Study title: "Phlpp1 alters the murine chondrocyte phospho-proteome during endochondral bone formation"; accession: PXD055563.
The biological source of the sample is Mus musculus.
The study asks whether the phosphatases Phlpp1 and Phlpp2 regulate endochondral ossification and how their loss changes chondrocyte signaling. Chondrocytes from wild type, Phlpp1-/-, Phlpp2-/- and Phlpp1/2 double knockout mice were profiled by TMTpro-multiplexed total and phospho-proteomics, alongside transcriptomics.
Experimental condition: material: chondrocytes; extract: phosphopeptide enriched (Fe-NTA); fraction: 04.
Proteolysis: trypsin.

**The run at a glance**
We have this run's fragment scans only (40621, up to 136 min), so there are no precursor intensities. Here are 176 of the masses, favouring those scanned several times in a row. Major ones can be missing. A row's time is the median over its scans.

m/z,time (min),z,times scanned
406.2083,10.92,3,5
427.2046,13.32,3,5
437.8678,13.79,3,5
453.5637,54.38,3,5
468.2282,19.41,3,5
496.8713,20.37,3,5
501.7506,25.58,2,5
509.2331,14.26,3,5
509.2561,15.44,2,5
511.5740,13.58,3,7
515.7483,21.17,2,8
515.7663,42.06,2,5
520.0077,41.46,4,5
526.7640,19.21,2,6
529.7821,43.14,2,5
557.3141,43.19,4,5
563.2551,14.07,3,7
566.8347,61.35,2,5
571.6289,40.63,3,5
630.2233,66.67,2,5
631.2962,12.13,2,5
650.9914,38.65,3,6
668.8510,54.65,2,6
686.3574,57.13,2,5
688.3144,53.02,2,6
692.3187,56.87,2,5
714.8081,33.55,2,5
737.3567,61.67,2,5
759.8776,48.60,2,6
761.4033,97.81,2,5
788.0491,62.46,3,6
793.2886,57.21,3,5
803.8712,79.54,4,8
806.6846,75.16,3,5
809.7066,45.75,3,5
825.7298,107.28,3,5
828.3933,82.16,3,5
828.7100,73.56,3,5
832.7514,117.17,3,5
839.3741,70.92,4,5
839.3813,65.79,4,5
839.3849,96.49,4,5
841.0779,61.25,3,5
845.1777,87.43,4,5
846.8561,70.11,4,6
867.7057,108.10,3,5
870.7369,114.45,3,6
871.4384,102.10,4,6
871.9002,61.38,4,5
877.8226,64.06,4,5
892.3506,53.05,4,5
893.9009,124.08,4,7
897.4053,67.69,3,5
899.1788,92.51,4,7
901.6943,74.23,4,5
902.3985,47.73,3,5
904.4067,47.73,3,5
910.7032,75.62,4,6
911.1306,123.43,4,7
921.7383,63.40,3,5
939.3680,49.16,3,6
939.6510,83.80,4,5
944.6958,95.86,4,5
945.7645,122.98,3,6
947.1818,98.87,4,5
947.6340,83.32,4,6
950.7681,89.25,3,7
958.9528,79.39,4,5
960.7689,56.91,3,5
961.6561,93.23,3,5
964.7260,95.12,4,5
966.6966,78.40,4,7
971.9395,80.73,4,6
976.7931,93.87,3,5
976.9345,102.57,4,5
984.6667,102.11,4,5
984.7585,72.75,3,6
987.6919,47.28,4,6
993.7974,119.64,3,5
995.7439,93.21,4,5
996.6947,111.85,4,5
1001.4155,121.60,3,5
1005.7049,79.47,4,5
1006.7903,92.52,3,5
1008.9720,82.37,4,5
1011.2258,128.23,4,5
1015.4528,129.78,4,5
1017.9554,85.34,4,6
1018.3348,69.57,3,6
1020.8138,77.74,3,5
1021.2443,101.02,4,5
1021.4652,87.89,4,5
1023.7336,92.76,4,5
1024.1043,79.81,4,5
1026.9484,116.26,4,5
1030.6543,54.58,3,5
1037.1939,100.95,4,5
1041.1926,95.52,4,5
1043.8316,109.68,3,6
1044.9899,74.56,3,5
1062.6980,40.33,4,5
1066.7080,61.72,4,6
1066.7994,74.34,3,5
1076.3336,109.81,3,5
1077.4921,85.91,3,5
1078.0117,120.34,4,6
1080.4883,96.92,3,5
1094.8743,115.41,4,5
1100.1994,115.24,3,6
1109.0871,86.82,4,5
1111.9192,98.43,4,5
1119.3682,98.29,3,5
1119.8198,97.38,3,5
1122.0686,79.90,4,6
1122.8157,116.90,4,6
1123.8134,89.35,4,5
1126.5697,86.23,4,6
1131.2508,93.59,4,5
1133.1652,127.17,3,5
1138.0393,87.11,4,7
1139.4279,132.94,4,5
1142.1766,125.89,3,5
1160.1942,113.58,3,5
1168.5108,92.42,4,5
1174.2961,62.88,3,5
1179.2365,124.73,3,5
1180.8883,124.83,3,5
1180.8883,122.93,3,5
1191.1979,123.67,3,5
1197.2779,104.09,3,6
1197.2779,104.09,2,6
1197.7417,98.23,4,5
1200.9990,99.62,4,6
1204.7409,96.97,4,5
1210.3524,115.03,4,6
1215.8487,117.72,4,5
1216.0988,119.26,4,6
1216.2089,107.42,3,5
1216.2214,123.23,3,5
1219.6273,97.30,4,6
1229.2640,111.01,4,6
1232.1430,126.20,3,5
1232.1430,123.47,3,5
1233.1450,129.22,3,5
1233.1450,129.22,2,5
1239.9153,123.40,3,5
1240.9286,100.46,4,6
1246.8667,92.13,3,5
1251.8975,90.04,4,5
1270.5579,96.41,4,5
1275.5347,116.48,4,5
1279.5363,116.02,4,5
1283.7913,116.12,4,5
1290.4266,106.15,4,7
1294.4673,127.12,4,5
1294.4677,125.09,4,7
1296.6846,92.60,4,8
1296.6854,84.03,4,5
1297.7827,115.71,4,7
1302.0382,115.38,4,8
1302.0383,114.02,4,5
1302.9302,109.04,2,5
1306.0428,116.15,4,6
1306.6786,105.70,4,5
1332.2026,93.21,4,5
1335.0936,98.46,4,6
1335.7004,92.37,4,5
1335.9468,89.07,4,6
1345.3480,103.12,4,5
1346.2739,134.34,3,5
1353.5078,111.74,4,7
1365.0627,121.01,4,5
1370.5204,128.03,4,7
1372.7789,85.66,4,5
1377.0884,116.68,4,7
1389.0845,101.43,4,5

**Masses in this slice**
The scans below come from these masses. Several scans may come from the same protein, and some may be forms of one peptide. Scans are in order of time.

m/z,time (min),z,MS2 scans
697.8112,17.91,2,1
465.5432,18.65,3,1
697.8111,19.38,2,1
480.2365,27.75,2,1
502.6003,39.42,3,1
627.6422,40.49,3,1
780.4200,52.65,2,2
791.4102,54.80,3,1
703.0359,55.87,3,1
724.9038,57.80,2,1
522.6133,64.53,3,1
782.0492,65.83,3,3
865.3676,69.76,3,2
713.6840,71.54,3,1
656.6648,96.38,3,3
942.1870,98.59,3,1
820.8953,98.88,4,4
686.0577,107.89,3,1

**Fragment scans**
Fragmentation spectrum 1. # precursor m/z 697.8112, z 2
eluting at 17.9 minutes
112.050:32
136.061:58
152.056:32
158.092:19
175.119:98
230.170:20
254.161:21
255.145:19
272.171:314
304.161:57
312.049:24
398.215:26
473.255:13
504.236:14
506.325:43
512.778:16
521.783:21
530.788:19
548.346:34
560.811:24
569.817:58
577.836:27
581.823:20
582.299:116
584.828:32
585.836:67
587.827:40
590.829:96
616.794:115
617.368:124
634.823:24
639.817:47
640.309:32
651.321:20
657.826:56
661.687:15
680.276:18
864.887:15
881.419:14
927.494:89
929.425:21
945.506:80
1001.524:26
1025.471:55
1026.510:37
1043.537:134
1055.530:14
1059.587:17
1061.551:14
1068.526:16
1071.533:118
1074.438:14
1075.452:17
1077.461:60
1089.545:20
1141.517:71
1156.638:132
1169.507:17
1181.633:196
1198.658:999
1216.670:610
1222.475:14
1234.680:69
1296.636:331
Leading candidate: (+304.21)-SRS(+79.97)GPSS(+79.97)PR
Assignment confidence: 85%
Other possibilities: (+304.21)-S(+79.97)RSGPSS(+79.97)PR (5%); (+304.21)-SRS(+79.97)GPS(+79.97)SPR (5%)
Source protein: Pleckstrin homology domain-containing family H member 2 (Plekhh2, Q8C115)
Assignments (top candidate): 158.092 -> y1-NH3, 175.119 -> y1, 254.161 -> y2-H2O, 255.145 -> y2-NH3, 272.171 -> y2, 548.346 -> b2, 582.299 -> y6-H3PO4, 617.368 -> b3-H3PO4, 680.276 -> y6, 1025.471 -> b7-H3PO4

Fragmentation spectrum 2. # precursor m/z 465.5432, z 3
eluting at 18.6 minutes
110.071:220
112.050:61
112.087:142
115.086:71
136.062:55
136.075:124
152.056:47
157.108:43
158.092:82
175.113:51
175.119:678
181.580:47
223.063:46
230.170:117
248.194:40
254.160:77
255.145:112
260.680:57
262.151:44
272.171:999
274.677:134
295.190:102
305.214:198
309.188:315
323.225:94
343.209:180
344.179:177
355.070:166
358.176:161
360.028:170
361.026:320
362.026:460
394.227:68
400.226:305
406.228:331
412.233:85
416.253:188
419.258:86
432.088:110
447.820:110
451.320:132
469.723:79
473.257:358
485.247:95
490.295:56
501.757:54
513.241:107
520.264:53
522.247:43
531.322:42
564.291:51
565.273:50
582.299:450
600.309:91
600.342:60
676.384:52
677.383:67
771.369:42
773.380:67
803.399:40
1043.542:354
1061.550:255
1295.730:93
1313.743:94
Leading candidate: (+304.21)-SRS(+79.97)GPSS(+79.97)PR
Assignment confidence: 65%
Other possibilities: (+304.21)-SRS(+79.97)GPS(+79.97)SPR (25%)
Source protein: Pleckstrin homology domain-containing family H member 2 (Plekhh2, Q8C115)
Assignments (top candidate): 112.087 -> imm R-NH3, 157.108 -> y1-H2O, 158.092 -> y1-NH3, 175.119 -> y1, 254.160 -> y2-H2O, 255.145 -> y2-NH3, 272.171 -> y2, 274.677 -> b2²⁺, 305.214 -> tag ion, 309.188 -> b3-H3PO4²⁺, 358.176 -> b3²⁺, 469.723 -> b6-H2O²⁺, 513.241 -> b7-H3PO4²⁺, 531.322 -> b2-NH3, 582.299 -> y6-H3PO4

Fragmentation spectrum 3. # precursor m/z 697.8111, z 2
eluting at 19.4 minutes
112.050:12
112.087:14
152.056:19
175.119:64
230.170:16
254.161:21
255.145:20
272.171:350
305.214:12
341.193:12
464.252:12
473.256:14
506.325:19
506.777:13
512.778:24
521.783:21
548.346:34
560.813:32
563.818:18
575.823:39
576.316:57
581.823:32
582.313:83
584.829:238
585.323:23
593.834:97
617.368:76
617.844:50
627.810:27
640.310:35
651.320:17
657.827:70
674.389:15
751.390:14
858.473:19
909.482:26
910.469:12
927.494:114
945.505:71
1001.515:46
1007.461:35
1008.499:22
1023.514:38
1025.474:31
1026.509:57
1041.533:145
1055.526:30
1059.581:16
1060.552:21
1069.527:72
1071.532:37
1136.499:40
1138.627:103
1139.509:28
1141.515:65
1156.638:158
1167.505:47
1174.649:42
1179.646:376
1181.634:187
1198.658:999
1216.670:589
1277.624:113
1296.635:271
Same precursor as scan 1. Recurring here: scan 1's b2, y1 and y2.
Leading candidate: (+304.21)-SRS(+79.97)GPSS(+79.97)PR
Assignment confidence: 70%
Other possibilities: (+304.21)-SRSGPS(+79.97)S(+79.97)PR (10%); (+304.21)-S(+79.97)RSGPSS(+79.97)PR (10%)
Source protein: Pleckstrin homology domain-containing family H member 2 (Plekhh2, Q8C115)
Assignments (top candidate): 112.087 -> imm R-NH3, 175.119 -> y1, 254.161 -> y2-H2O, 255.145 -> y2-NH3, 272.171 -> y2, 305.214 -> tag ion, 341.193 -> y3-H3PO4, 548.346 -> b2, 617.368 -> b3-H3PO4, 674.389 -> b4-H3PO4, 858.473 -> b6-H3PO4, 1025.474 -> b7-H3PO4

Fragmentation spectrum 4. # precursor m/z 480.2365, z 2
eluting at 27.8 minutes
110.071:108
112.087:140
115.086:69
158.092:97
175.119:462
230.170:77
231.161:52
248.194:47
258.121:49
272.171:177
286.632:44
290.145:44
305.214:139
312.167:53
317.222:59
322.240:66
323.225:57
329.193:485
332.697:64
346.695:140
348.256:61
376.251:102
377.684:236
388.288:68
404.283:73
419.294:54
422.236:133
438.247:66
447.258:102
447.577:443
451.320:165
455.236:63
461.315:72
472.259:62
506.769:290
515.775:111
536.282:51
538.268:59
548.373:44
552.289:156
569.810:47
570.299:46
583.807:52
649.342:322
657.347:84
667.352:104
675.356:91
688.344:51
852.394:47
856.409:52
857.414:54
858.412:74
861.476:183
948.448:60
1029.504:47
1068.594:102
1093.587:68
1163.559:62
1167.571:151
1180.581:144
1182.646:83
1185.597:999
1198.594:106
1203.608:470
Leading candidate: unassigned

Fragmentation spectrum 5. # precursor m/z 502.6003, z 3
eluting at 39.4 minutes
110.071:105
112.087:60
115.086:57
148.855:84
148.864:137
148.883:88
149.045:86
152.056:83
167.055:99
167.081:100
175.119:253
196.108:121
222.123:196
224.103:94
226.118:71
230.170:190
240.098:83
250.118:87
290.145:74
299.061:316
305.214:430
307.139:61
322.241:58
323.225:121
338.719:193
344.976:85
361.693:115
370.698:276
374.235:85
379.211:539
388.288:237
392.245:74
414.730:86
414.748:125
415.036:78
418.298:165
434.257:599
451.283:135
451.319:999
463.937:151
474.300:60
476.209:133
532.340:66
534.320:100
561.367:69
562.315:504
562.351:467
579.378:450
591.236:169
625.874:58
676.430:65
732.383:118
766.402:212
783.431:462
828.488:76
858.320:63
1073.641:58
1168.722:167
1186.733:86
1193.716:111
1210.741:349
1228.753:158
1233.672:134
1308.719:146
Leading candidate: (+304.21)-EQTS(+79.97)PQK(+304.21)
Assignment confidence: 80%
Other possibilities: (+304.21)-EQT(+79.97)SPQK(+304.21) (20%)
Source protein: Protein ELYS (Ahctf1, Q8CJF7)
Assignments (top candidate): 305.214 -> tag ion, 338.719 -> y3²⁺, 434.257 -> b1, 451.319 -> y1, 534.320 -> a2, 561.367 -> y2-H2O, 562.315 -> b2, 562.351 -> y2-NH3, 579.378 -> y2, 676.430 -> y3, 732.383 -> b4-H3PO4

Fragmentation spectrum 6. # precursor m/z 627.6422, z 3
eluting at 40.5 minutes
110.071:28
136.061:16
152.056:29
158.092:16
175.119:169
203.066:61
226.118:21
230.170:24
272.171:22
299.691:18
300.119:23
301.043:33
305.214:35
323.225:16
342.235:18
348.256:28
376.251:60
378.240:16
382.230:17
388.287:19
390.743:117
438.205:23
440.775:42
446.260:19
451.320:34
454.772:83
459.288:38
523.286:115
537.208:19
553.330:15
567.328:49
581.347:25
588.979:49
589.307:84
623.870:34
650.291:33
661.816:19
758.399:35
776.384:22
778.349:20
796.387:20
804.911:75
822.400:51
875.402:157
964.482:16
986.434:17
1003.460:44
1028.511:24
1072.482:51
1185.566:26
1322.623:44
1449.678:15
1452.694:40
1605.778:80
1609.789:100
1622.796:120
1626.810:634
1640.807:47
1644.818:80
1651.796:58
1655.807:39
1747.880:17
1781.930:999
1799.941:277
Leading candidate: (+304.21)-RHLS(+79.97)QPQLC(+57.02)SDR
Assignment confidence: 99%
Source protein: Pleckstrin homology domain-containing family H member 2 (Plekhh2, Q8C115)
Assignments: 110.071 -> imm H, 158.092 -> y1-NH3, 175.119 -> y1, 299.691 -> b2²⁺, 305.214 -> tag ion, 390.743 -> b4-H3PO4²⁺, 438.205 -> y7²⁺, 454.772 -> b5-H3PO4²⁺, 537.208 -> y4, 567.328 -> b7-H3PO4²⁺, 581.347 -> b2-NH3, 623.870 -> b8-H3PO4²⁺, 650.291 -> y5, 661.816 -> y11-H3PO4²⁺, 778.349 -> y6, 796.387 -> b10²⁺, 804.911 -> b11-H3PO4²⁺, 875.402 -> y7, 986.434 -> y8-NH3, 1003.460 -> y8, 1072.482 -> y9-H3PO4, 1185.566 -> y10-H3PO4, 1322.623 -> y11-H3PO4

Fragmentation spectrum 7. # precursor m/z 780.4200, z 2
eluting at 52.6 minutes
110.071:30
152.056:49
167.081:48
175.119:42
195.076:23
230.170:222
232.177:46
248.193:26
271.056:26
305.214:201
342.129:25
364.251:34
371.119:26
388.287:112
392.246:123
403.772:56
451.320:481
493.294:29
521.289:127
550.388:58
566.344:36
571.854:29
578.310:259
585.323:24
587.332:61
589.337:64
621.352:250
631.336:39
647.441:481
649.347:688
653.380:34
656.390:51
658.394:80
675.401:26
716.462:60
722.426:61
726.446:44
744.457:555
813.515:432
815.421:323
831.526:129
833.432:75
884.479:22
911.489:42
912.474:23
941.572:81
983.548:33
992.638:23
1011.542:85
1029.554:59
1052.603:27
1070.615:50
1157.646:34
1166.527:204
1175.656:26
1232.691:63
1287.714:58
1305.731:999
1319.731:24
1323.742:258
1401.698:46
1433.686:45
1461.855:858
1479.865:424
Leading candidate: (+304.21)-SEGAPS(+79.97)PVK(+304.21)
Assignment confidence: 99%
Source protein: Protein ELYS (Ahctf1, Q8CJF7)
Assignments: 305.214 -> tag ion, 364.251 -> a1, 392.246 -> b1, 451.320 -> y1, 493.294 -> a2, 521.289 -> b2, 550.388 -> y2, 578.310 -> b3, 621.352 -> a4, 631.336 -> b4-H2O, 647.441 -> y3, 649.347 -> b4, 716.462 -> y4-H3PO4, 813.515 -> y5-H3PO4, 815.421 -> b6-H3PO4, 911.489 -> y5, 912.474 -> b7-H3PO4, 941.572 -> y7-H3PO4, 1011.542 -> b8-H3PO4, 1070.615 -> y8-H3PO4

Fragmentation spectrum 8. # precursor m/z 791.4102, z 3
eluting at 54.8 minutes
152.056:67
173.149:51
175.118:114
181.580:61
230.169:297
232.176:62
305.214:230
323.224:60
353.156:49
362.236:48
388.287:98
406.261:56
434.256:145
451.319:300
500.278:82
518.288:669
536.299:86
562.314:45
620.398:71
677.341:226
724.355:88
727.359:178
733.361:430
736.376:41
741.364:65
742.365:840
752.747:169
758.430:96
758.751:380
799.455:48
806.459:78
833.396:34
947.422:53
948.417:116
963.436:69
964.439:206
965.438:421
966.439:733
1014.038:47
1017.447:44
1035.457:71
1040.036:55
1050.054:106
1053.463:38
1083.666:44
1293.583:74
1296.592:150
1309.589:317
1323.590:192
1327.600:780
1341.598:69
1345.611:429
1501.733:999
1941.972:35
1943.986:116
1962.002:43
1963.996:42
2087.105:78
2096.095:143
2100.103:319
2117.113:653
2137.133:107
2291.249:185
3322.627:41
Leading candidate: (+304.21)-EQDS(+79.97)SSDELNK(+304.21)K(+304.21)
Assignment confidence: 40%
Other possibilities: (+304.21)-EQDSS(+79.97)SDELNK(+304.21)K(+304.21) (35%); (+304.21)-EQDSSS(+79.97)DELNK(+304.21)K(+304.21) (10%)
Source protein: Pleckstrin homology domain-containing family H member 2 (Plekhh2, Q8C115)
Assignments (top candidate): 305.214 -> tag ion, 406.261 -> a1, 434.256 -> b1, 451.319 -> y1, 562.314 -> b2, 620.398 -> y5²⁺, 677.341 -> b3, 758.751 -> p-H3PO4³⁺, 799.455 -> y9-H3PO4²⁺, 833.396 -> b5-H3PO4, 1035.457 -> b7-H3PO4

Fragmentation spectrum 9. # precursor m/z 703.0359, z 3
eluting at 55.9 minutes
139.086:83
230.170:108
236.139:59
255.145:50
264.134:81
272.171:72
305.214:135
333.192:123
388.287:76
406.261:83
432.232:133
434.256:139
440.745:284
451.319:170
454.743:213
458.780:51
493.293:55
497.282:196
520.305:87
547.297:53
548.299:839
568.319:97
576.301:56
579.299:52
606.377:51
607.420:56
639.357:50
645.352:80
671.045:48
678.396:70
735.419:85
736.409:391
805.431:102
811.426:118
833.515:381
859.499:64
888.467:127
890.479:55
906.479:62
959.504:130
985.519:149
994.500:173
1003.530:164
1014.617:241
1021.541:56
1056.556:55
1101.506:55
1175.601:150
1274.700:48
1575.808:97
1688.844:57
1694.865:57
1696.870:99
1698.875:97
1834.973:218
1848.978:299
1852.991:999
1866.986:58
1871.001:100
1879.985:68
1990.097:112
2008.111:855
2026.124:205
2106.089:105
Leading candidate: (+304.21)-TSLEGSDVT(+79.97)PERK(+304.21)
Assignment confidence: 99%
Source protein: tRNA:m(4)X modification enzyme TRM13 homolog (Trmt13, Q8BYH3)
Assignments: 305.214 -> tag ion, 406.261 -> b1, 451.319 -> y1, 458.780 -> y5-H3PO4²⁺, 493.293 -> b2, 548.299 -> y6-H2O²⁺, 606.377 -> b3, 607.420 -> y2, 735.419 -> b4, 833.515 -> y4, 994.500 -> b7, 1274.700 -> y9-H3PO4

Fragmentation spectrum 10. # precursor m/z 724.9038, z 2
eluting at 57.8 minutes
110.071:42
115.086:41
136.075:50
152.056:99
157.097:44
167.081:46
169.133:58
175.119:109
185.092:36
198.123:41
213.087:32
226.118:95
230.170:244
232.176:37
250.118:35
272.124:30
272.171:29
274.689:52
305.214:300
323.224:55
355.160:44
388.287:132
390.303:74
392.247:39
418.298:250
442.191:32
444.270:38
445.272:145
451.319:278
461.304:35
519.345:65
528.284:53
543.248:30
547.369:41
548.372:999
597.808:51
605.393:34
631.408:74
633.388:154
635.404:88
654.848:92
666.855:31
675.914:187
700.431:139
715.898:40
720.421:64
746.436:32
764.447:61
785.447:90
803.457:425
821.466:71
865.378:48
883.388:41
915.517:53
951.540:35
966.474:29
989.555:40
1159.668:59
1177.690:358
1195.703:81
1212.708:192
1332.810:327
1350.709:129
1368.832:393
Leading candidate: (+304.21)-LTNST(+79.97)PK(+304.21)
Assignment confidence: 95%
Source protein: Protein ELYS (Ahctf1, Q8CJF7) (or a close relative)
Assignments: 305.214 -> tag ion, 390.303 -> a1, 418.298 -> b1, 451.319 -> y1, 519.345 -> b2, 548.372 -> y2, 605.393 -> a3, 631.408 -> y3-H3PO4, 633.388 -> b3, 675.914 -> p-H3PO4²⁺, 715.898 -> p-H2O²⁺, 720.421 -> b4, 803.457 -> b5-H3PO4

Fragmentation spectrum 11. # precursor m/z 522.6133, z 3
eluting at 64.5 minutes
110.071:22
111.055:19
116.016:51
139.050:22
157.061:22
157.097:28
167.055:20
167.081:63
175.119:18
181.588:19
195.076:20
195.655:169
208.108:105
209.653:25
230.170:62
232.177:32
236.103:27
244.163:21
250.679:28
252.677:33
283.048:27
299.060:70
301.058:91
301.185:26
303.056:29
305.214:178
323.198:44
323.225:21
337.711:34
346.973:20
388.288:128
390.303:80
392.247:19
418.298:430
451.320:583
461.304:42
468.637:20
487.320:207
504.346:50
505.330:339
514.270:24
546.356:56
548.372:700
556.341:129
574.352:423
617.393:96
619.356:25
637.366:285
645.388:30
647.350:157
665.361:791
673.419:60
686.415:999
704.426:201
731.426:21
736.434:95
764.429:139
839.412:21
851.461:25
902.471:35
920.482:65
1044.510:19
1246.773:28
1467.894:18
Leading candidate: (+304.21)-ISC(+57.02)VSS(+79.97)PK(+304.21)
Assignment confidence: 98%
Source protein: Pleckstrin homology domain-containing family H member 2 (Plekhh2, Q8C115)
Assignments: 305.214 -> tag ion, 390.303 -> a1, 418.298 -> b1, 451.320 -> y1, 487.320 -> b2-H2O, 505.330 -> b2, 548.372 -> y2, 617.393 -> y3-H3PO4, 637.366 -> a3, 647.350 -> b3-H2O, 665.361 -> b3, 704.426 -> y4-H3PO4, 736.434 -> a4, 764.429 -> b4, 851.461 -> b5, 920.482 -> b6-H3PO4

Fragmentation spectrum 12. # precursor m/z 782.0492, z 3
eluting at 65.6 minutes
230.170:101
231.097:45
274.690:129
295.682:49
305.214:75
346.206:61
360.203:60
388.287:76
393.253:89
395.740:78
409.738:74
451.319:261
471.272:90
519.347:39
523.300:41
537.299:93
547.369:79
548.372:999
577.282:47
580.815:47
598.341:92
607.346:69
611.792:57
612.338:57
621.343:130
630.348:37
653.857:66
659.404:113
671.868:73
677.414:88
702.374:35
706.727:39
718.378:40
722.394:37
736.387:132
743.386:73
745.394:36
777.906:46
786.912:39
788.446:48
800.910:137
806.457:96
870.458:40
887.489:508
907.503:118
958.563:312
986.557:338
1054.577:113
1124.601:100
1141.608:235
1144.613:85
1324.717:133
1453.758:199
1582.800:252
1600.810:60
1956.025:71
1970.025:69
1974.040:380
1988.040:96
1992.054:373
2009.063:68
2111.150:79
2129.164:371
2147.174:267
Leading candidate: (+304.21)-EREVSVS(+79.97)SVT(+79.97)EEPK(+304.21)
Assignment confidence: 45%
Other possibilities: (+304.21)-EREVSVS(+79.97)S(+79.97)VTEEPK(+304.21) (25%); (+304.21)-EREVS(+79.97)VSSVT(+79.97)EEPK(+304.21) (15%); (+304.21)-EREVS(+79.97)VS(+79.97)SVTEEPK(+304.21) (5%)
Source protein: Protein ELYS (Ahctf1, Q8CJF7)
Assignments (top candidate): 274.690 -> y2²⁺, 295.682 -> b2²⁺, 305.214 -> tag ion, 360.203 -> b3²⁺, 409.738 -> b4²⁺, 451.319 -> y1, 537.299 -> b7-H3PO4²⁺, 548.372 -> y2, 577.282 -> b7-H2O²⁺, 580.815 -> b8-H3PO4²⁺, 630.348 -> b9-H3PO4²⁺, 659.404 -> y3-H2O, 677.414 -> y3, 702.374 -> b3-NH3, 788.446 -> y4-H2O, 806.457 -> y4, 887.489 -> b5-H2O, 986.557 -> b6-H2O

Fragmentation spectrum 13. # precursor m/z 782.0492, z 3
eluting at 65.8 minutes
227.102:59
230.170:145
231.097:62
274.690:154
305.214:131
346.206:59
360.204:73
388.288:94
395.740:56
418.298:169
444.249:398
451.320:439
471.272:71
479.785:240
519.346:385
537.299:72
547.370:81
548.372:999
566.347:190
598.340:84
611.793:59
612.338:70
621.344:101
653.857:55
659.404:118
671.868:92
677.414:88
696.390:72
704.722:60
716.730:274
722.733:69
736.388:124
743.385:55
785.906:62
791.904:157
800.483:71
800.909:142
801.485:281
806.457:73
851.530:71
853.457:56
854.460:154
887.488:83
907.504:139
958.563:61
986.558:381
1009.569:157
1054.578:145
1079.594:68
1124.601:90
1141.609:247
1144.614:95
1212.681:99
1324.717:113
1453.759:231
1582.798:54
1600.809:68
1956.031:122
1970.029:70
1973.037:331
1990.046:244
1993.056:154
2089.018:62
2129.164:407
Leading candidate: (+304.21)-EREVS(+79.97)VSS(+79.97)VTEEPK(+304.21)
Assignment confidence: 90%
Source protein: Protein ELYS (Ahctf1, Q8CJF7)
Assignments: 274.690 -> y2²⁺, 305.214 -> tag ion, 360.204 -> b3²⁺, 444.249 -> b5-H3PO4²⁺, 451.320 -> y1, 537.299 -> b7-H3PO4²⁺, 548.372 -> y2, 659.404 -> y3-H2O, 677.414 -> y3, 806.457 -> y4, 887.488 -> b5-H3PO4, 907.504 -> y5, 986.558 -> b6-H3PO4

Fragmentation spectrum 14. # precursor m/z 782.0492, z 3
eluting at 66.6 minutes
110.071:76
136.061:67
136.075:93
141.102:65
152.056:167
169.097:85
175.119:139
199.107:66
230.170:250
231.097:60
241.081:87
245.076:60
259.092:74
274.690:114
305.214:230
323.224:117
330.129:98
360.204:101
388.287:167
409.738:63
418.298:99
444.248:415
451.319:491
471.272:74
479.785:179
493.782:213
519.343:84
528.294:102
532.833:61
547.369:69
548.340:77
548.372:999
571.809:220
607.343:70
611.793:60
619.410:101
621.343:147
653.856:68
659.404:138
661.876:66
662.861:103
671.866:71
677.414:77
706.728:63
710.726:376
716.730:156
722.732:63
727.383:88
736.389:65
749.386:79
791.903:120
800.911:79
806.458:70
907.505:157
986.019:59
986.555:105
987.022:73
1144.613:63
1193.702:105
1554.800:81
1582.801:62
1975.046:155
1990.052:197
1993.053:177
Same precursor as scan 13. A modification may sit on another residue here, which would move the fragments between the two sites. The peaks in common include that scan's b3²⁺, y1, y2, y2²⁺, y3, y4 and y5.
Leading candidate: (+304.21)-EREVS(+79.97)VS(+79.97)SVTEEPK(+304.21)
Assignment confidence: 55%
Other possibilities: (+304.21)-EREVS(+79.97)VSS(+79.97)VTEEPK(+304.21) (45%)
Source protein: Protein ELYS (Ahctf1, Q8CJF7)
Assignments (top candidate): 274.690 -> y2²⁺, 305.214 -> tag ion, 360.204 -> b3²⁺, 409.738 -> b4²⁺, 444.248 -> b5-H3PO4²⁺, 451.319 -> y1, 493.782 -> b6-H3PO4²⁺, 548.372 -> y2, 659.404 -> y3-H2O, 677.414 -> y3, 749.386 -> p-H3PO4³⁺, 806.458 -> y4, 907.505 -> y5, 986.555 -> b6-H3PO4

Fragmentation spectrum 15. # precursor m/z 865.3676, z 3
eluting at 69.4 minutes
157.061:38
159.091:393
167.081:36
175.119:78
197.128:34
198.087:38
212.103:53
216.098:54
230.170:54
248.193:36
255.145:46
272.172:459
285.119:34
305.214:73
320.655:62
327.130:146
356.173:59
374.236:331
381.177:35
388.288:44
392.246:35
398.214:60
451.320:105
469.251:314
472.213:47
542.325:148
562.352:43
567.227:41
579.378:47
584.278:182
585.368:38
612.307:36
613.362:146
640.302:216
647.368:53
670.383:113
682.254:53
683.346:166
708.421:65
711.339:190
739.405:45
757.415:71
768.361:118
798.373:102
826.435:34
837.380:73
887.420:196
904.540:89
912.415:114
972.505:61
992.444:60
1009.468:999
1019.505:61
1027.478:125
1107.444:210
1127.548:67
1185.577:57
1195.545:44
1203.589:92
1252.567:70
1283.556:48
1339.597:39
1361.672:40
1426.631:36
Leading candidate: (+304.21)-S(+79.97)PAAGSSQSSGWPNDVDAGS(+79.97)PR
Assignment confidence: 99%
Source protein: a variant or close relative of Nuclear factor 1 X-type (Nfix, P70257)
Assignments: 159.091 -> imm W, 175.119 -> y1, 198.087 -> int SQ-H2O, 212.103 -> int PN, 216.098 -> int SQ, 255.145 -> y2-NH3, 272.172 -> y2, 305.214 -> tag ion, 327.130 -> int PND, 398.214 -> y4-H3PO4, 469.251 -> y5-H3PO4, 472.213 -> b1, 542.325 -> b3-H3PO4, 567.227 -> y5, 584.278 -> y6-H3PO4, 612.307 -> a3, 613.362 -> b4-H3PO4, 640.302 -> b3, 670.383 -> b5-H3PO4, 682.254 -> y6, 683.346 -> y7-H3PO4, 711.339 -> b4, 757.415 -> b6-H3PO4, 768.361 -> b5, 798.373 -> y8-H3PO4, 837.380 -> b6-H2O, 912.415 -> y9-H3PO4, 972.505 -> b8-H3PO4, 1009.468 -> y10-H3PO4, 1107.444 -> y10, 1195.545 -> y11-H3PO4, 1203.589 -> b11-H3PO4, 1252.567 -> y12-H3PO4, 1283.556 -> b11-H2O, 1339.597 -> y13-H3PO4, 1426.631 -> y14-H3PO4

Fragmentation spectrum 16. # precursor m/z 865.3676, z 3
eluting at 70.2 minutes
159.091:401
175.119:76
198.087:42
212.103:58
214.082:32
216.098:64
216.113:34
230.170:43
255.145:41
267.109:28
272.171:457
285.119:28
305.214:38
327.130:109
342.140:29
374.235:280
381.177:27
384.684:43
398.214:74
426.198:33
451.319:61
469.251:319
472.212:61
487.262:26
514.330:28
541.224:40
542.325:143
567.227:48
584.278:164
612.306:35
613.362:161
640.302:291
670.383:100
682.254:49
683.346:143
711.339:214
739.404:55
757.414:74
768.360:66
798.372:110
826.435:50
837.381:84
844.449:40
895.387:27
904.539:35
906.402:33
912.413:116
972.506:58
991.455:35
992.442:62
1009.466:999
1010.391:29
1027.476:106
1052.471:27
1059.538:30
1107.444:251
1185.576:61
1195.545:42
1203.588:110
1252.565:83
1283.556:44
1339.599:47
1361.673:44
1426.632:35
Same precursor as scan 15. The peaks in common include scan 15's b3, b4, b5, y1, y2, y5, y6 and y10.
Leading candidate: (+304.21)-S(+79.97)PAAGSSQSSGWPNDVDAGS(+79.97)PR
Assignment confidence: 99%
Source protein: a variant or close relative of Nuclear factor 1 X-type (Nfix, P70257)
Assignments: 159.091 -> imm W, 175.119 -> y1, 198.087 -> int SQ-H2O, 212.103 -> int PN, 216.098 -> int SQ, 255.145 -> y2-NH3, 272.171 -> y2, 305.214 -> tag ion, 327.130 -> int PND, 398.214 -> y4-H3PO4, 426.198 -> int PNDV, 469.251 -> y5-H3PO4, 472.212 -> b1, 541.224 -> int PNDVD, 542.325 -> b3-H3PO4, 567.227 -> y5, 584.278 -> y6-H3PO4, 612.306 -> a3, 613.362 -> b4-H3PO4, 640.302 -> b3, 670.383 -> b5-H3PO4, 682.254 -> y6, 683.346 -> y7-H3PO4, 711.339 -> b4, 757.414 -> b6-H3PO4, 768.360 -> b5, 798.372 -> y8-H3PO4, 837.381 -> b6-H2O, 844.449 -> b7-H3PO4, 912.413 -> y9-H3PO4, 972.506 -> b8-H3PO4, 1009.466 -> y10-H3PO4, 1010.391 -> y9, 1052.471 -> b8-H2O, 1059.538 -> b9-H3PO4, 1107.444 -> y10, 1195.545 -> y11-H3PO4, 1203.588 -> b11-H3PO4, 1252.565 -> y12-H3PO4, 1283.556 -> b11-H2O, 1339.599 -> y13-H3PO4, 1426.632 -> y14-H3PO4

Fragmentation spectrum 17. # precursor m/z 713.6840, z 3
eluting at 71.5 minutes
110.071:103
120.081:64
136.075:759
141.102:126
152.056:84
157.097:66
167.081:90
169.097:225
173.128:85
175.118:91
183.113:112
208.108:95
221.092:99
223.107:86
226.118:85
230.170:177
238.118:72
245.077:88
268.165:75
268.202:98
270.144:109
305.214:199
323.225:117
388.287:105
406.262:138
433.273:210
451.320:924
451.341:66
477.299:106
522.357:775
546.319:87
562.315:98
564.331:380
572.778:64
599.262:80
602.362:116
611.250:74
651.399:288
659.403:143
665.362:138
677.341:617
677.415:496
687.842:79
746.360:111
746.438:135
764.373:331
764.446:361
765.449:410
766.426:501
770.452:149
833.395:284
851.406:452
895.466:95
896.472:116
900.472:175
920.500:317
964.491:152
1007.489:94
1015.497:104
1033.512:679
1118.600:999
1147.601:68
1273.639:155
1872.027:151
Leading candidate: (+304.21)-QEDSSLS(+79.97)LEDEAK(+304.21)
Assignment confidence: 99%
Source protein: Upstream-binding protein 1 (Ubp1, Q811S7)
Assignments: 305.214 -> tag ion, 433.273 -> b1, 451.320 -> y1, 522.357 -> y2, 562.315 -> b2, 651.399 -> y3, 677.341 -> b3, 746.360 -> b4-H2O, 764.373 -> b4, 766.426 -> y4, 833.395 -> b5-H2O, 851.406 -> b5, 895.466 -> y5, 964.491 -> b6, 1033.512 -> b7-H3PO4

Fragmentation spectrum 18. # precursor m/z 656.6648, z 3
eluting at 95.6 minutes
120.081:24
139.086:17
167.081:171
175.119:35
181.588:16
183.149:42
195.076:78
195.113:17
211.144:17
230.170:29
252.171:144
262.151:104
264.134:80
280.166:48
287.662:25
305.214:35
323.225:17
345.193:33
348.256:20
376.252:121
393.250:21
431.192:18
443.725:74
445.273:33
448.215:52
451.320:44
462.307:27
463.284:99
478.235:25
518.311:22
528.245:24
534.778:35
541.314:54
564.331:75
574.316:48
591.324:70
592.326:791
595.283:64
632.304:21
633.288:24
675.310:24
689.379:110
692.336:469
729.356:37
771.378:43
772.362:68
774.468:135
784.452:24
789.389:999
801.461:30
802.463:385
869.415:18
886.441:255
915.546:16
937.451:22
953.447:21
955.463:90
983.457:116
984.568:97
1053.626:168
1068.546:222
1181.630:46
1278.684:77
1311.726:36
Leading candidate: (+304.21)-ASEPLLS(+79.97)PPPFGESR
Assignment confidence: 99%
Source protein: Histone-lysine N-methyltransferase 2D (Kmt2d, Q6PDK2)
Assignments: 120.081 -> imm F, 175.119 -> y1, 183.149 -> int PL-CO, 195.113 -> int PP, 211.144 -> int PL, 262.151 -> y2, 305.214 -> tag ion, 348.256 -> a1, 376.252 -> b1, 431.192 -> y4-NH3, 443.725 -> y8²⁺, 445.273 -> b2-H2O, 448.215 -> y4, 463.284 -> b2, 478.235 -> y9-H3PO4²⁺, 528.245 -> int PPFGE, 534.778 -> y10-H3PO4²⁺, 564.331 -> a3, 574.316 -> b3-H2O, 591.324 -> y11-H3PO4²⁺, 592.326 -> b3, 595.283 -> y5, 675.310 -> y6-NH3, 689.379 -> b4, 692.336 -> y6, 771.378 -> y7-H2O, 772.362 -> y7-NH3, 774.468 -> a5, 784.452 -> b5-H2O, 789.389 -> y7, 802.463 -> b5, 869.415 -> y8-NH3, 886.441 -> y8, 915.546 -> b6, 955.463 -> y9-H3PO4, 984.568 -> b7-H3PO4, 1068.546 -> y10-H3PO4, 1181.630 -> y11-H3PO4, 1278.684 -> y12-H3PO4

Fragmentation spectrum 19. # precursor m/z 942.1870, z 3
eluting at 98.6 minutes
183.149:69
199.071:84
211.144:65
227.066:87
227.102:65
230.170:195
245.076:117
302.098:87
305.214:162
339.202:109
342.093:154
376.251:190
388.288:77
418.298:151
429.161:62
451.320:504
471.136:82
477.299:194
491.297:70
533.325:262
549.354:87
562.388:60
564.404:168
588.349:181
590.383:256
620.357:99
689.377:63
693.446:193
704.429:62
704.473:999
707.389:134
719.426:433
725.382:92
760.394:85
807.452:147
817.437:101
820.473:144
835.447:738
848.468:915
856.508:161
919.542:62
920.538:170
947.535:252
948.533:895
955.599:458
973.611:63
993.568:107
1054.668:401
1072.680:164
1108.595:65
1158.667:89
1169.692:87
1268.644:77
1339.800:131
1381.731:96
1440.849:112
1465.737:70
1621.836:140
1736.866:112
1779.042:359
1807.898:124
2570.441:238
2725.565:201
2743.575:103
Leading candidate: (+304.21)-LDSSQLPLQTGLDVPAT(+79.97)PRK(+304.21)
Assignment confidence: 99%
Source protein: Protein ELYS (Ahctf1, Q8CJF7)
Assignments: 183.149 -> int LP-CO, 211.144 -> int LP, 305.214 -> tag ion, 339.202 -> int QLP, 418.298 -> b1, 451.320 -> y1, 533.325 -> b2, 620.357 -> b3, 689.377 -> b4-H2O, 704.473 -> y3, 707.389 -> b4, 807.452 -> a5, 817.437 -> b5-H2O, 835.447 -> b5, 920.538 -> a6, 948.533 -> b6, 955.599 -> y6-H3PO4, 1054.668 -> y7-H3PO4, 1158.667 -> b8, 1169.692 -> y8-H3PO4, 1339.800 -> y10-H3PO4, 1440.849 -> y11-H3PO4, 1779.042 -> y14-H3PO4

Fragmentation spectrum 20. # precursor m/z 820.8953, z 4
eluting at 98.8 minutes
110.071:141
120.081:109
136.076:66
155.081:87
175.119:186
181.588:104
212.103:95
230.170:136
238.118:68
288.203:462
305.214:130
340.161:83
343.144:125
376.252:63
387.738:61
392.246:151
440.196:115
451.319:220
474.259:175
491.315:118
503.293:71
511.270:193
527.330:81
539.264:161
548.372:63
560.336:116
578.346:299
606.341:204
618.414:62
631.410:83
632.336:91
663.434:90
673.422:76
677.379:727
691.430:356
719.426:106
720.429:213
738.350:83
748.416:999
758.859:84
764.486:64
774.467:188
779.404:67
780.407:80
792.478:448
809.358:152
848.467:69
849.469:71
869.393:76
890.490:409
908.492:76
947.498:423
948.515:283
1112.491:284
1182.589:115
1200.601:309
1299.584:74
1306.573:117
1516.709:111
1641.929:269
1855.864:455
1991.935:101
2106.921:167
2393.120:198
Leading candidate: (+304.21)-ETAAAAAGAVGPPGNWGAEPSS(+79.97)PAFEQLSR
Assignment confidence: 65%
Other possibilities: (+304.21)-ETAAAAAGAVGPPGNWGAEPS(+79.97)SPAFEQLSR (25%)
Source protein: Histone-lysine N-methyltransferase 2D (Kmt2d, Q6PDK2)
Assignments (top candidate): 120.081 -> imm F, 175.119 -> y1, 305.214 -> tag ion, 503.293 -> y4, 578.346 -> a3, 606.341 -> b3, 632.336 -> y5, 677.379 -> b4, 748.416 -> b5, 779.404 -> y6, 890.490 -> b7, 1200.601 -> y11-H3PO4, 2106.921 -> y19

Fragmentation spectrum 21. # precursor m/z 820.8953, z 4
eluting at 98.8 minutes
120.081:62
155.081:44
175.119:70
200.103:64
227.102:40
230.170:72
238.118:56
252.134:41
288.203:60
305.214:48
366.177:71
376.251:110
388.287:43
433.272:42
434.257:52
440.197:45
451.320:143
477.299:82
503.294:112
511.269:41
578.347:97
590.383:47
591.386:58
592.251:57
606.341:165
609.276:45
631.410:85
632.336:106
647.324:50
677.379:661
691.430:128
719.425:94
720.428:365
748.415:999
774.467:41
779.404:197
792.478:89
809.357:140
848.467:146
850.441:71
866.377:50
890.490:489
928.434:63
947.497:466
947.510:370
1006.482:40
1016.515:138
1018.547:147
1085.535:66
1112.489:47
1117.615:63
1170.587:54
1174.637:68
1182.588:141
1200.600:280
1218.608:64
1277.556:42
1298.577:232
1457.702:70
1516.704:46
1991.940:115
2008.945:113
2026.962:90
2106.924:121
Leading candidate: (+304.21)-ETAAAAAGAVGPPGNWGAEPSS(+79.97)PAFEQLSR
Assignment confidence: 98%
Source protein: Histone-lysine N-methyltransferase 2D (Kmt2d, Q6PDK2)
Assignments: 120.081 -> imm F, 155.081 -> int GP, 175.119 -> y1, 200.103 -> int AAG, 227.102 -> int EP, 252.134 -> int GPP, 305.214 -> tag ion, 366.177 -> int PPGN, 434.257 -> b1, 503.294 -> y4, 578.347 -> a3, 606.341 -> b3, 609.276 -> int PPGNWG, 632.336 -> y5, 677.379 -> b4, 748.415 -> b5, 779.404 -> y6, 850.441 -> y7, 890.490 -> b7, 947.497 -> y8, 947.510 -> b8, 1016.515 -> y9-H3PO4, 1018.547 -> b9, 1117.615 -> b10, 1174.637 -> b11, 1200.600 -> y11-H3PO4, 1298.577 -> y11, 1457.702 -> y14-H3PO4, 2008.945 -> y19-H3PO4, 2106.924 -> y19

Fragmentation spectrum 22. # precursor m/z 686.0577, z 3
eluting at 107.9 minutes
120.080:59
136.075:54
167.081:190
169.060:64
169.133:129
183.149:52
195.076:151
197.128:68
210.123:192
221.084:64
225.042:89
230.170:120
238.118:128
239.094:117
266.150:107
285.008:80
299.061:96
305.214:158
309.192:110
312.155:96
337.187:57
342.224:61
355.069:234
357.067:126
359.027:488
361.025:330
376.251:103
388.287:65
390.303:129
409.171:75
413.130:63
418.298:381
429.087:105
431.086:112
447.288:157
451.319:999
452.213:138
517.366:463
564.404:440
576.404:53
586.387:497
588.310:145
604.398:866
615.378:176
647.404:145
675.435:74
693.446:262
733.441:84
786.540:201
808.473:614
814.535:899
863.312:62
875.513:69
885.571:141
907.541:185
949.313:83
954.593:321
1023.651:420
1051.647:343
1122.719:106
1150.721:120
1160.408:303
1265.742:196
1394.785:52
Leading candidate: (+304.21)-LVSPLAS(+79.97)PVDEIK(+304.21)
Assignment confidence: 99%
Source protein: Protein ELYS (Ahctf1, Q8CJF7)
Assignments: 169.133 -> int PV-CO, 197.128 -> int PV, 305.214 -> tag ion, 312.155 -> int PVD, 390.303 -> a1, 418.298 -> b1, 451.319 -> y1, 517.366 -> b2, 564.404 -> y2, 576.404 -> a3, 586.387 -> b3-H2O, 604.398 -> b3, 675.435 -> y3-H2O, 693.446 -> y3, 786.540 -> a5, 808.473 -> y4, 814.535 -> b5, 885.571 -> b6, 907.541 -> y5, 954.593 -> b7-H3PO4, 1051.647 -> b8-H3PO4, 1150.721 -> b9-H3PO4, 1265.742 -> b10-H3PO4, 1394.785 -> b11-H3PO4

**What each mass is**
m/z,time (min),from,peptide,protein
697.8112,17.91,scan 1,(+304.21)-SRS(+79.97)GPSS(+79.97)PR (site uncertain),Plekhh2
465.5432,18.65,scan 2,(+304.21)-SRS(+79.97)GPSS(+79.97)PR (site uncertain),Plekhh2
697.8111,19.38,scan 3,(+304.21)-SRS(+79.97)GPSS(+79.97)PR (site uncertain),Plekhh2
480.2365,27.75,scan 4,unlabelled,-
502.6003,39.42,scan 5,(+304.21)-EQTS(+79.97)PQK(+304.21) (site uncertain),Ahctf1
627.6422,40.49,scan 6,(+304.21)-RHLS(+79.97)QPQLC(+57.02)SDR,Plekhh2
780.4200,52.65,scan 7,(+304.21)-SEGAPS(+79.97)PVK(+304.21),Ahctf1
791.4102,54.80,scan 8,(+304.21)-EQDS(+79.97)SSDELNK(+304.21)K(+304.21) (site uncertain),Plekhh2
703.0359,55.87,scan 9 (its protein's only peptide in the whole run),(+304.21)-TSLEGSDVT(+79.97)PERK(+304.21),Trmt13 (rests on one peptide)
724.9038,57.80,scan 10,(+304.21)-LTNST(+79.97)PK(+304.21),Ahctf1 (or a close relative)
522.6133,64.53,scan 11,(+304.21)-ISC(+57.02)VSS(+79.97)PK(+304.21),Plekhh2
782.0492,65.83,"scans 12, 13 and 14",(+304.21)-EREVS(+79.97)VSS(+79.97)VTEEPK(+304.21),Ahctf1
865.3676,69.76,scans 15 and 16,(+304.21)-S(+79.97)PAAGSSQSSGWPNDVDAGS(+79.97)PR,a variant or close relative of Nfix
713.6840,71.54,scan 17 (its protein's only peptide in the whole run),(+304.21)-QEDSSLS(+79.97)LEDEAK(+304.21),Ubp1 (rests on one peptide)
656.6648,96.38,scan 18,(+304.21)-ASEPLLS(+79.97)PPPFGESR,Kmt2d
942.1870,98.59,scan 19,(+304.21)-LDSSQLPLQTGLDVPAT(+79.97)PRK(+304.21),Ahctf1
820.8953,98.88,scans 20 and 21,(+304.21)-ETAAAAAGAVGPPGNWGAEPSS(+79.97)PAFEQLSR,Kmt2d
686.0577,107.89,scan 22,(+304.21)-LVSPLAS(+79.97)PVDEIK(+304.21),Ahctf1

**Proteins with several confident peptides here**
- Scans 1, 2, 3, 6, 8 and 11: 4 peptides of Pleckstrin homology domain-containing family H member 2 (Plekhh2, Q8C115). These scans cover residues 174-181, 375-386, 454-465 and 642-650 of its 1491 residues.
- Scans 5, 7, 10, 12, 13, 14, 19 and 22: 6 peptides of Protein ELYS (Ahctf1, Q8CJF7). These scans cover residues 1376-1384, 1706-1712, 1924-1957, 1977-1983 and 2196-2208 of its 2243 residues. 1 of the peptides could also come from a close relative.
- Scans 18, 20 and 21: 2 peptides of Histone-lysine N-methyltransferase 2D (Kmt2d, Q6PDK2). These scans cover residues 2225-2239 and 2663-2692 of its 5588 residues.